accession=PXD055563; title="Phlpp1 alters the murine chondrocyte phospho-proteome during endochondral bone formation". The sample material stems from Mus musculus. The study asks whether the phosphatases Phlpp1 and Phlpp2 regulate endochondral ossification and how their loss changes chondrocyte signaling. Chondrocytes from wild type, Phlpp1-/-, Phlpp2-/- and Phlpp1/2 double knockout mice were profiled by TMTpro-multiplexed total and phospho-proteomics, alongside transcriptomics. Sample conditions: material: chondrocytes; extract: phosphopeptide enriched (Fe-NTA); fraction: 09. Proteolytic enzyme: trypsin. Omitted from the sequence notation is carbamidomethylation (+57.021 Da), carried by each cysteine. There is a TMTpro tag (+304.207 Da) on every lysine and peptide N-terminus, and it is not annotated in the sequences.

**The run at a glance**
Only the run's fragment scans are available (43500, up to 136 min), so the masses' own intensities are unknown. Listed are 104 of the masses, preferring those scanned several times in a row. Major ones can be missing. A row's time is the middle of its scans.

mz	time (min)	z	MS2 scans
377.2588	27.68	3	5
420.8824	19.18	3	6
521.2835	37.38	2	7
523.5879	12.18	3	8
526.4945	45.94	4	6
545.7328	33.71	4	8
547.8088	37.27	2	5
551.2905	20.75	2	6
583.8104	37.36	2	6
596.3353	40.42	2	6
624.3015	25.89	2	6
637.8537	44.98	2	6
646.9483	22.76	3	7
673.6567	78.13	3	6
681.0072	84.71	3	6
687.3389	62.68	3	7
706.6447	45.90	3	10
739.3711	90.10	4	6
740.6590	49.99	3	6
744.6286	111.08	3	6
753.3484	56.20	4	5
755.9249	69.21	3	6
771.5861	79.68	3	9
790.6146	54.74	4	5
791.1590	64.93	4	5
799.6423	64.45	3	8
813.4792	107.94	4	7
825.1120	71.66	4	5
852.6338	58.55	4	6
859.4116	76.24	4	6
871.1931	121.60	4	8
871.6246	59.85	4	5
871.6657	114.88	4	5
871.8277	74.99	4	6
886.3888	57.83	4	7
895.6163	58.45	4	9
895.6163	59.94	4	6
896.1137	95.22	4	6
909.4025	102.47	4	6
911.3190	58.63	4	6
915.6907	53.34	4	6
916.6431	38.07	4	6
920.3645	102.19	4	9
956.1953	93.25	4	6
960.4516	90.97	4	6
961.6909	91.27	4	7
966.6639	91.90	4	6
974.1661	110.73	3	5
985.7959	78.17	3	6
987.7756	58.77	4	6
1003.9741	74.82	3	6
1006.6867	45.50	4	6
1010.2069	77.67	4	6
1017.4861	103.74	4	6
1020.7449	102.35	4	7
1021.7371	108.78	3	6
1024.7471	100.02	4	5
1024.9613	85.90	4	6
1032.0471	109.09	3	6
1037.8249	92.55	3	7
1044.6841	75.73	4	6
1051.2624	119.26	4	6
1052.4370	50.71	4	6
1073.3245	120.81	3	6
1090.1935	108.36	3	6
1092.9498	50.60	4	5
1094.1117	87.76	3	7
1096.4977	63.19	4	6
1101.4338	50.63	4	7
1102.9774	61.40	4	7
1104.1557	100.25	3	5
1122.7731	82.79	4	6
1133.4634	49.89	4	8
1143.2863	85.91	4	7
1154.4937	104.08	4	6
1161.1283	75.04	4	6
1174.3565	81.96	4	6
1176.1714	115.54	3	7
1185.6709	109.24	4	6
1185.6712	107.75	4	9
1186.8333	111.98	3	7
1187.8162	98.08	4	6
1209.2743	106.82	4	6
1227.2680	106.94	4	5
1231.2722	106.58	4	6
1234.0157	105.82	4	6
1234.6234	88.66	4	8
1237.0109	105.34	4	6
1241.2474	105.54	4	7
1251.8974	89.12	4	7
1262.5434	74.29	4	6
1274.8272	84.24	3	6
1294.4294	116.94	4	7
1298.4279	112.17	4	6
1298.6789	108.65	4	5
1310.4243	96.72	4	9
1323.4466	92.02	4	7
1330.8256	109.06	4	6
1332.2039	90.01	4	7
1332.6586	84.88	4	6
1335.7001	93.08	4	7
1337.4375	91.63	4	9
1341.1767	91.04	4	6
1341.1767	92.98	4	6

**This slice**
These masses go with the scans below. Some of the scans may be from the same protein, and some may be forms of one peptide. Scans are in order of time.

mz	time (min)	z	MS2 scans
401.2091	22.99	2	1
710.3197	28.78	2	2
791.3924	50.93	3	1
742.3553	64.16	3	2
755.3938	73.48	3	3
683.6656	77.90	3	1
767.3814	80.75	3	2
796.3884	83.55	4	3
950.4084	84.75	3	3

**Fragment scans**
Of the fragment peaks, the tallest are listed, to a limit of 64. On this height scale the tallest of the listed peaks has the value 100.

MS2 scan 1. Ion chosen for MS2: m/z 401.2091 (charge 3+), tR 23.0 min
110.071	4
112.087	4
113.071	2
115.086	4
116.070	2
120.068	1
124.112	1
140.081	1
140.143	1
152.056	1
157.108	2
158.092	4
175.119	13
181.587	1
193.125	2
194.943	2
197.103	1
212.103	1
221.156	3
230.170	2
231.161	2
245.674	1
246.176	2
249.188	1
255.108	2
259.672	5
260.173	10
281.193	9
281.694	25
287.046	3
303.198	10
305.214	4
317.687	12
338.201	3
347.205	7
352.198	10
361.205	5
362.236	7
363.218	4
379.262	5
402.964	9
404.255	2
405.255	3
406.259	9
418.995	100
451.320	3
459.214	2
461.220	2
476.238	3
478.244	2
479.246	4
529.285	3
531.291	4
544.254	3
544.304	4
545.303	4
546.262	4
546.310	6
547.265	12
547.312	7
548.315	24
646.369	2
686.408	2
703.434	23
Candidate: unknown

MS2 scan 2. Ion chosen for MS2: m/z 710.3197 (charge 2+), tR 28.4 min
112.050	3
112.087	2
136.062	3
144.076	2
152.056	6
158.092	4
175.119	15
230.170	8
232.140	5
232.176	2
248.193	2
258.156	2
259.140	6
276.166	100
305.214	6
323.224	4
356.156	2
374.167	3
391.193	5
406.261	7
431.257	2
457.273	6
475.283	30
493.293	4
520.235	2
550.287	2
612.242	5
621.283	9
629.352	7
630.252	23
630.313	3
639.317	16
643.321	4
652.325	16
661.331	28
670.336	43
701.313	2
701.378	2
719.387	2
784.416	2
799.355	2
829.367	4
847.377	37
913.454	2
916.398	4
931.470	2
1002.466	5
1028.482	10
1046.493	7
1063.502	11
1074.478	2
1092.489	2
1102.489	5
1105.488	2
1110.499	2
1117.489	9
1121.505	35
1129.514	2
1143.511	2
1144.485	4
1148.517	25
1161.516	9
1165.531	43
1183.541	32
Candidate: TS(ph)PETEDTR - confident
Fragment assignments: y1 +R = 175.119; y2 +T = 276.166; y3 +D = 391.193; y4 +E = 520.235; y5 +T = 621.283; y7 +PE = 847.377; b1 +T = 406.261; b4 +S(ph)PE = 799.355; y1-NH3 = 158.092; y2-H2O = 258.156; y2-NH3 = 259.140; y3-NH3 = 374.167; y7-H2O = 829.367; y8-H3PO4 = 916.398; b2-H3PO4 = 475.283; b4-H3PO4 = 701.378; b6-H3PO4 = 931.470; b7-H3PO4 = 1046.493; parent-H3PO4^2+ = 661.331; parent-H2O^2+ = 701.313; R-NH3 immonium = 112.087; tag ion = 305.214

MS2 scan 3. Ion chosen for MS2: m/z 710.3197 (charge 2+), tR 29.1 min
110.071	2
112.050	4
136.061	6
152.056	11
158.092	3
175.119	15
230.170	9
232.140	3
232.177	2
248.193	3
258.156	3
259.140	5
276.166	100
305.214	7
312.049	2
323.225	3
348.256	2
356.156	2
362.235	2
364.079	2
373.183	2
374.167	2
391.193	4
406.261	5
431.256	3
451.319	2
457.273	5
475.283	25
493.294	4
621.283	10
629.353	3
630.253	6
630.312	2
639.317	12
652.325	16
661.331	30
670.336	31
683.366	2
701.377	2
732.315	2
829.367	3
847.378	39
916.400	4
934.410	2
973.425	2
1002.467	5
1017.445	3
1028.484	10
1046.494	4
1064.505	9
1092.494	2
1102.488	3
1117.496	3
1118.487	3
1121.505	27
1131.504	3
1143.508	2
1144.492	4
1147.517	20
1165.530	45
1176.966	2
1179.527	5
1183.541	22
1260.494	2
Same precursor as scan 2. Shared peaks include that scan's b1, y1, y2, y3, y5 and y7.
Candidate: TS(ph)PETEDTR - confident
Fragment assignments: y1 +R = 175.119; y2 +T = 276.166; y3 +D = 391.193; y5 +TE = 621.283; y7 +PE = 847.378; b1 +T = 406.261; y1-NH3 = 158.092; y2-H2O = 258.156; y2-NH3 = 259.140; y3-H2O = 373.183; y3-NH3 = 374.167; y6-H2O = 732.315; y7-H2O = 829.367; y8-H3PO4 = 916.400; b2-H3PO4 = 475.283; b4-H3PO4 = 701.377; b7-H3PO4 = 1046.494; parent-H3PO4^2+ = 661.331; tag ion = 305.214

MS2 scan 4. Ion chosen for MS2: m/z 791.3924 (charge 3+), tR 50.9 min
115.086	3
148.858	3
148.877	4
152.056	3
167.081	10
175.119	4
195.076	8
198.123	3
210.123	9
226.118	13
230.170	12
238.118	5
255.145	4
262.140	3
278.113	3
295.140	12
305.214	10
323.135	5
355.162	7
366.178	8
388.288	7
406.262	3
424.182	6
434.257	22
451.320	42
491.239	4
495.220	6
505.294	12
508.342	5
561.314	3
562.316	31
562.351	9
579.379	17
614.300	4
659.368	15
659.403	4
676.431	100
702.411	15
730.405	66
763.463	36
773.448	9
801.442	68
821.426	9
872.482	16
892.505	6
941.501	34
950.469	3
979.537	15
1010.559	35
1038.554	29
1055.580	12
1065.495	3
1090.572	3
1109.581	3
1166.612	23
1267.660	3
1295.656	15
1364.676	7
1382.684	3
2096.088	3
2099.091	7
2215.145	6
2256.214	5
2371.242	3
Candidate: EAGPAAAS(ph)PQESESPQK - confident
Fragment assignments: y1 +K = 451.320; y2 +Q = 579.379; y3 +P = 676.431; y4 +S = 763.463; y5 +E = 892.505; y6 +S = 979.537; b1 +E = 434.257; b2 +A = 505.294; b3 +G = 562.316; b4 +P = 659.368; b5 +A = 730.405; b6 +A = 801.442; b7 +A = 872.482; y2-NH3 = 562.351; y3-NH3 = 659.403; y7-H2O = 1090.572; b8-H3PO4 = 941.501; b9-H3PO4 = 1038.554; b10-H3PO4 = 1166.612; b11-H3PO4 = 1295.656; b12-H3PO4 = 1382.684; a1 = 406.262; a5 = 702.411; a6 = 773.448; internal PQ-CO = 198.123; internal PQ = 226.118; internal PQE = 355.162; tag ion = 305.214

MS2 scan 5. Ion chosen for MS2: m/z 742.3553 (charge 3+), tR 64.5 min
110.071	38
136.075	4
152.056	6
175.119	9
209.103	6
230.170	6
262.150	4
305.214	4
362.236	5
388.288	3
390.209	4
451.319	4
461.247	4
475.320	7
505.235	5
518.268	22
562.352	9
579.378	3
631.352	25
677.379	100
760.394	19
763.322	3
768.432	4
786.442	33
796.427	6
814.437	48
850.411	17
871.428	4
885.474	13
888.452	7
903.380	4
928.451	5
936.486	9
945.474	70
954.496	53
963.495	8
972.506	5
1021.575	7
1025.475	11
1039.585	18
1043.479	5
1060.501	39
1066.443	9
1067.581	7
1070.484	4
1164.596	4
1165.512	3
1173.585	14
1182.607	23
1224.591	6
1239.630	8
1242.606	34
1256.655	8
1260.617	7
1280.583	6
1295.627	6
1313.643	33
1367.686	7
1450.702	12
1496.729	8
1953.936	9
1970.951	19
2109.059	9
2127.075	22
Candidate: GLSDHAS(ph)LDGQELGAQSR - confident
Fragment assignments: y1 +R = 175.119; y2 +S = 262.150; y3 +Q = 390.209; y4 +A = 461.247; y5 +G = 518.268; y6 +L = 631.352; y7 +E = 760.394; y8 +Q = 888.452; y9 +G = 945.474; y10 +D = 1060.501; y11 +L = 1173.585; b1 +G = 362.236; b2 +L = 475.320; b3 +S = 562.352; b4 +D = 677.379; b5 +H = 814.437; b6 +A = 885.474; b9 +S(ph)LD = 1280.583; y8-NH3 = 871.428; y9-NH3 = 928.451; y10-NH3 = 1043.479; y12-H3PO4 = 1242.606; y13-H3PO4 = 1313.643; y14-H3PO4 = 1450.702; b5-H2O = 796.427; b7-H3PO4 = 954.496; b8-H3PO4 = 1067.581; b9-H3PO4 = 1182.607; b10-H3PO4 = 1239.630; b11-H3PO4 = 1367.686; b12-H3PO4 = 1496.729; a5 = 786.442; internal HA = 209.103; H immonium = 110.071; tag ion = 305.214

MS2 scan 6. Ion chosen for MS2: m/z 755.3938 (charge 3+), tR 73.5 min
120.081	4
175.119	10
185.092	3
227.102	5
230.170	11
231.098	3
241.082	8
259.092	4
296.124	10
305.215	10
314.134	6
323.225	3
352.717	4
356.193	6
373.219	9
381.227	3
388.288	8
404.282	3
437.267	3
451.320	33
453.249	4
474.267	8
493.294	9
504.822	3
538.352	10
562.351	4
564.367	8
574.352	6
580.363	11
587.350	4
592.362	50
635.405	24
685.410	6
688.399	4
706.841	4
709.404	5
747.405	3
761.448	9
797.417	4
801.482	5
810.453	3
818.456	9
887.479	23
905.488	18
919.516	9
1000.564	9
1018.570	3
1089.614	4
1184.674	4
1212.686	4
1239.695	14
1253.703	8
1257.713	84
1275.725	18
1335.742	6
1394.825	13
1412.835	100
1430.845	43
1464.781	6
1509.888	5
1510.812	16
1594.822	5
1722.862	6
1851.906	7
Candidate: TSVPESIASAGTGS(ph)PSK - confident
Fragment assignments: y1 +K = 451.320; y2 +S = 538.352; y3 +P = 635.405; b2 +TS = 493.294; b3 +V = 592.362; b5 +PE = 818.456; b6 +S = 905.488; b7 +I = 1018.570; b8 +A = 1089.614; y4-H3PO4^2+ = 352.717; y5-H3PO4 = 761.448; y5-H3PO4^2+ = 381.227; y7-H3PO4 = 919.516; b3-H2O = 574.352; b6-H2O = 887.479; b7-H2O = 1000.564; a3 = 564.367; internal PES-H2O = 296.124; internal PES = 314.134; tag ion = 305.215

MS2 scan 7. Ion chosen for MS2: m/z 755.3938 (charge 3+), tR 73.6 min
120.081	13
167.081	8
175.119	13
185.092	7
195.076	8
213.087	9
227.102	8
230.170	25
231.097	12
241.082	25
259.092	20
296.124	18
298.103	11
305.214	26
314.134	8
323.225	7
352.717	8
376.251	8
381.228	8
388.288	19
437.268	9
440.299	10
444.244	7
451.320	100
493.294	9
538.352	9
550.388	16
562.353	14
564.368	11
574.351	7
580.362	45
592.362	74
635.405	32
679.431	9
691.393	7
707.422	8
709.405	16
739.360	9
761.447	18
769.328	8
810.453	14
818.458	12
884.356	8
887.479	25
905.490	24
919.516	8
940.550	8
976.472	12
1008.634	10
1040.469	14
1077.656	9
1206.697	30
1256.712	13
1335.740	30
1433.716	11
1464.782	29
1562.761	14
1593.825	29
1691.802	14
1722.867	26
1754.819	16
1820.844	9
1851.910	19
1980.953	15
Same precursor as scan 6 and at about the same time. Recurring here: scan 6's b2, b3, b5, b6, y1, y2 and y3.
Candidate: TSVPESIASAGTGS(ph)PSK - confident
Fragment assignments: y1 +K = 451.320; y2 +S = 538.352; y3 +P = 635.405; b2 +TS = 493.294; b3 +V = 592.362; b5 +PE = 818.458; b6 +S = 905.490; y4-H3PO4^2+ = 352.717; y5-H3PO4 = 761.447; y5-H3PO4^2+ = 381.228; y7-H3PO4 = 919.516; b3-H2O = 574.351; b6-H2O = 887.479; a3 = 564.368; internal PES-H2O = 296.124; internal PES = 314.134; tag ion = 305.214

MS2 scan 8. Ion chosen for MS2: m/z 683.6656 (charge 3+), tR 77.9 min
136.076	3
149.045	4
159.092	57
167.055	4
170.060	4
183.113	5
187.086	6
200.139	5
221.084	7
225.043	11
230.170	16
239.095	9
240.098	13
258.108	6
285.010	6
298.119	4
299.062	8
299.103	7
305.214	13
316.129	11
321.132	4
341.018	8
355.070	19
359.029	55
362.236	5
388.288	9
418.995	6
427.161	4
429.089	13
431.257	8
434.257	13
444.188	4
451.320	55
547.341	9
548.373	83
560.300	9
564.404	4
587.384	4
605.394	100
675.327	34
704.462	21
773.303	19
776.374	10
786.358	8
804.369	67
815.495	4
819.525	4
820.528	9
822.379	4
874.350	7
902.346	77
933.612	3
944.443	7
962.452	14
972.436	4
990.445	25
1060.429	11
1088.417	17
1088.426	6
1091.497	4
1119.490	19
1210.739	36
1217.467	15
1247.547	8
Candidate: GS(ph)EDEWEQVGPK - confident
Fragment assignments: y1 +K = 451.320; y2 +P = 548.373; y3 +G = 605.394; y4 +V = 704.462; b1 +G = 362.236; b4 +S(ph)ED = 773.303; b5 +E = 902.346; b6 +W = 1088.426; b7 +E = 1217.467; y3-H2O = 587.384; y5-NH3 = 815.495; b2-H3PO4 = 431.257; b3-H3PO4 = 560.300; b4-H3PO4 = 675.327; b5-H3PO4 = 804.369; b6-H3PO4 = 990.445; b7-H3PO4 = 1119.490; b8-H3PO4 = 1247.547; a5 = 874.350; a6 = 1060.429; internal EQ-H2O = 240.098; internal EQ = 258.108; internal EW-H2O = 298.119; internal EW = 316.129; internal WEQ = 444.188; W immonium = 159.092; tag ion = 305.214

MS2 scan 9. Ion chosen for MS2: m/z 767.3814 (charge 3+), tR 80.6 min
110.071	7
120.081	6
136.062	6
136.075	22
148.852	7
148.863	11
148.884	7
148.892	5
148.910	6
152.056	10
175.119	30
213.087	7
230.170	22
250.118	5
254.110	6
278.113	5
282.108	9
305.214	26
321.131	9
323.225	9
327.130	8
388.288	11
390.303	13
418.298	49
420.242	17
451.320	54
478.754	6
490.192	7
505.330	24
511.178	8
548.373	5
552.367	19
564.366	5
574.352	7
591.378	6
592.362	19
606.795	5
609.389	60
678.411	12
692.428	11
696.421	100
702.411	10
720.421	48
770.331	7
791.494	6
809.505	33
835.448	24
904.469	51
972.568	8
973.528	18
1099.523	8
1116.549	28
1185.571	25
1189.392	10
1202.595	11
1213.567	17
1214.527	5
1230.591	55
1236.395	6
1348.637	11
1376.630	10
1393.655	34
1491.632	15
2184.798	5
Candidate: ISSQDS(ph)PDNYLSGTK - confident
Fragment assignments: y1 +K = 451.320; y2 +T = 552.367; y3 +G = 609.389; y4 +S = 696.421; y5 +L = 809.505; y6 +Y = 972.568; b1 +I = 418.298; b2 +S = 505.330; b3 +S = 592.362; b4 +Q = 720.421; b5 +D = 835.448; b8 +S(ph)PD = 1214.527; b10 +NY = 1491.632; y3-H2O = 591.378; y4-H2O = 678.411; y5-H2O = 791.494; b3-H2O = 574.352; b4-H2O = 702.411; b6-H3PO4 = 904.469; b8-H3PO4 = 1116.549; b9-H3PO4 = 1230.591; b10-H3PO4 = 1393.655; a1 = 390.303; a3 = 564.366; a4 = 692.428; internal PD = 213.087; internal NY-CO = 250.118; internal NY = 278.113; internal PDN = 327.130; internal PDNY = 490.192; Y immonium = 136.075; tag ion = 305.214

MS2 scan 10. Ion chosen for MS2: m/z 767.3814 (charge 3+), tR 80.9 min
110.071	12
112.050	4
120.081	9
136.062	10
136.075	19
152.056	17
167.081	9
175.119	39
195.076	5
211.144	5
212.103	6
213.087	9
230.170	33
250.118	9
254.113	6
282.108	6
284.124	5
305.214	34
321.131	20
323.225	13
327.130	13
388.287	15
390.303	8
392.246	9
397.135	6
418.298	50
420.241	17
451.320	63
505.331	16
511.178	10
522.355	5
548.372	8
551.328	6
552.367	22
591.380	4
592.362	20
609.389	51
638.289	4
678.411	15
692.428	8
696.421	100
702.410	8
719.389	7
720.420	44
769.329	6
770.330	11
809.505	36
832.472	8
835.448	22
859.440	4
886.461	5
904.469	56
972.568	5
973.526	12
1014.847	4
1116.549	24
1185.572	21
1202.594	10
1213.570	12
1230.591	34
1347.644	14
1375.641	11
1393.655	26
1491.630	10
Same precursor as scan 9 and at about the same time. The peaks in common include that scan's b5, b10, y1, y2, y3, y4, y5 and y6.
Candidate: ISSQDS(ph)PDNYLSGTK - confident
Fragment assignments: y1 +K = 451.320; y2 +T = 552.367; y3 +G = 609.389; y4 +S = 696.421; y5 +L = 809.505; y6 +Y = 972.568; b1 +I = 418.298; b2 +S = 505.331; b3 +S = 592.362; b4 +Q = 720.420; b5 +D = 835.448; b10 = 1491.630; y3-H2O = 591.380; y4-H2O = 678.411; b4-H2O = 702.410; b6-H3PO4 = 904.469; b8-H3PO4 = 1116.549; b9-H3PO4 = 1230.591; b10-H3PO4 = 1393.655; a1 = 390.303; a4 = 692.428; internal PD = 213.087; internal PDN = 327.130; Y immonium = 136.075; tag ion = 305.214

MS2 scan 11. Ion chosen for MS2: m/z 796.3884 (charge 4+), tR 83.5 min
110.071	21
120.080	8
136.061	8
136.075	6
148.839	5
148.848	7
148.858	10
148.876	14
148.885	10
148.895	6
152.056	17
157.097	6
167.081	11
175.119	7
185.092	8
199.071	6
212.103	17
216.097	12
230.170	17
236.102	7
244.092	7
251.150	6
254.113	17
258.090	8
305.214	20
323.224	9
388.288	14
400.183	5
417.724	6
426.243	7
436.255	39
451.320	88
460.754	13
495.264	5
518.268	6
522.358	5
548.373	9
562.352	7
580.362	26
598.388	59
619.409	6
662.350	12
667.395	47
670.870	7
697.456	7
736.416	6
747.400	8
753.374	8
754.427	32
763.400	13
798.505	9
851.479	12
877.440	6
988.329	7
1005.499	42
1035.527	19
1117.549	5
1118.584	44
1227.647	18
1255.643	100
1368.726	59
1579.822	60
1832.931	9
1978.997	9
Candidate: MPETNQLHLPNPSSQADS(ph)PSSEK - confident
Fragment assignments: y1 +K = 451.320; y2 +E = 580.362; y3 +S = 667.395; y4 +S = 754.427; y5 +P = 851.479; y5^2+ = 426.243; b1 +M = 436.255; b3 +PE = 662.350; b4 +T = 763.400; b5 +N = 877.440; b6 +Q = 1005.499; b7 +L = 1118.584; b8 +H = 1255.643; b9 +L = 1368.726; b11 +PN = 1579.822; b15 = 1978.997; y2-H2O = 562.352; y4-H2O = 736.416; y6-H3PO4^2+ = 460.754; y7-H3PO4 = 1035.527; y7-H3PO4^2+ = 518.268; y12-H3PO4^2+ = 753.374; b14-H2O = 1832.931; b18-H3PO4^2+ = 1117.549; a8 = 1227.647; internal PS-CO = 157.097; internal PS-H2O = 167.081; internal PS = 185.092; internal PN = 212.103; internal TN = 216.097; internal LH = 251.150; internal PSSQ = 400.183; H immonium = 110.071; tag ion = 305.214

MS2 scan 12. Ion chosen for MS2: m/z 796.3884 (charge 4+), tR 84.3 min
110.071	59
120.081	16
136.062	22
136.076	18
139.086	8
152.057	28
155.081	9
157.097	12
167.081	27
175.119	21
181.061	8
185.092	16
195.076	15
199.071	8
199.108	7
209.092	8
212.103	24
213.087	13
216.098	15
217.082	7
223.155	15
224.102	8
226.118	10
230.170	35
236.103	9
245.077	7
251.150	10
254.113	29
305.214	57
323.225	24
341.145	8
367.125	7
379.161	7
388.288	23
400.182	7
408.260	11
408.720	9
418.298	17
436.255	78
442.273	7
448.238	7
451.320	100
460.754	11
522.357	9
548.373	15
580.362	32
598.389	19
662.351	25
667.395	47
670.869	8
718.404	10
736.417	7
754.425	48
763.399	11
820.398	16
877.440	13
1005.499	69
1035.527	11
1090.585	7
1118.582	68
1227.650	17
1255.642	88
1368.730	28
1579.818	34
Same precursor as scan 11. Shared peaks include scan 11's b7, b8, b9, b11, y1, y2, y3 and y4.
Candidate: MPETNQLHLPNPSSQADS(ph)PSSEK - probable
Fragment assignments: y1 +K = 451.320; y2 +E = 580.362; y3 +S = 667.395; y4 +S = 754.425; b1 +M = 436.255; b3 +PE = 662.351; b4 +T = 763.399; b5 +N = 877.440; b6 +Q = 1005.499; b7 +L = 1118.582; b8 +H = 1255.642; b9 +L = 1368.730; b11 +PN = 1579.818; y4-H2O = 736.417; y6-H3PO4^2+ = 460.754; y7-H3PO4 = 1035.527; a1 = 408.260; a7 = 1090.585; a8 = 1227.650; internal PS-CO = 157.097; internal PS-H2O = 167.081; internal PS = 185.092; internal SE-H2O = 199.071; internal PN = 212.103; internal TN = 216.098; internal SE = 217.082; internal LH-CO = 223.155; internal LH = 251.150; internal PSSQ = 400.182; H immonium = 110.071; tag ion = 305.214

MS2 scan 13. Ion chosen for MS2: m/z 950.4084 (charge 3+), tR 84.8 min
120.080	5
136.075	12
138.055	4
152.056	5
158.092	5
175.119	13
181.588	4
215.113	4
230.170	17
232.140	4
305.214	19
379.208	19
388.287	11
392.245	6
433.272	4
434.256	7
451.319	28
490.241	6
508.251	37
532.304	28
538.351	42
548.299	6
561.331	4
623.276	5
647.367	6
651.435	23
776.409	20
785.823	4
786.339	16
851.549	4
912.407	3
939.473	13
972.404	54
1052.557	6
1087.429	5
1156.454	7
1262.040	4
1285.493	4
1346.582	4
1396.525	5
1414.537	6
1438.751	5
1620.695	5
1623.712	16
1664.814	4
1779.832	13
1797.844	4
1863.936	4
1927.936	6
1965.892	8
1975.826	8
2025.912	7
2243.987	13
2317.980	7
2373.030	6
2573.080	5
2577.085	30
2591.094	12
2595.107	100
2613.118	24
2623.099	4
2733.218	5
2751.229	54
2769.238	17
Candidate: ENVEYIEREES(ph)DGEYDEFGR - confident
Fragment assignments: y1 +R = 175.119; y2 +G = 232.140; y3 +F = 379.208; y4 +E = 508.251; y5 +D = 623.276; y6 +Y = 786.339; y8 +GE = 972.404; y9 +D = 1087.429; b1 +E = 434.256; b2 +N = 548.299; b3 +V = 647.367; b4 +E = 776.409; b5 +Y = 939.473; b6 +I = 1052.557; y1-NH3 = 158.092; y2-NH3 = 215.113; y4-H2O = 490.241; y10-H3PO4 = 1156.454; y11-H3PO4 = 1285.493; y12-H3PO4 = 1414.537; y13-H3PO4^2+ = 785.823; y16-H3PO4 = 1975.826; y19-H3PO4 = 2317.980; b11-H3PO4 = 1664.814; b12-H3PO4 = 1779.832; b14-H3PO4 = 1965.892; b16-H3PO4 = 2243.987; b17-H3PO4 = 2373.030; F immonium = 120.080; Y immonium = 136.075; tag ion = 305.214

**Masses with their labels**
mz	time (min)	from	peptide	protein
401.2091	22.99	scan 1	unknown	-
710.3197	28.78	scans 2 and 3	TS(ph)PETEDTR	Spen
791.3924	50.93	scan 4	EAGPAAAS(ph)PQESESPQK	Spen
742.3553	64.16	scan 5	GLSDHAS(ph)LDGQELGAQSR	Sh3bp5l
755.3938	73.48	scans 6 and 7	TSVPESIASAGTGS(ph)PSK	Limch1
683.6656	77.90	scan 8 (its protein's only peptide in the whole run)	GS(ph)EDEWEQVGPK	Usp10 (rests on one peptide)
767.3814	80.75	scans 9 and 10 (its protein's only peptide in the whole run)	ISSQDS(ph)PDNYLSGTK	Cdca2 (rests on one peptide)
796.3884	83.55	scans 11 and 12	MPETNQLHLPNPSSQADS(ph)PSSEK	Limch1
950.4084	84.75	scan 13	ENVEYIEREES(ph)DGEYDEFGR	Zranb2

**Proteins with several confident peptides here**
- Scans 2, 3 and 4: 2 peptides of Msx2-interacting protein (Spen, Q62504). These scans cover residues 1021-1029 and 2121-2137 of its 3644 residues.
- Scans 6, 7, 11 and 12: 2 peptides of LIM and calponin homology domains-containing protein 1 (Limch1, Q3UH68). These scans cover residues 510-526 and 734-756 of its 1057 residues.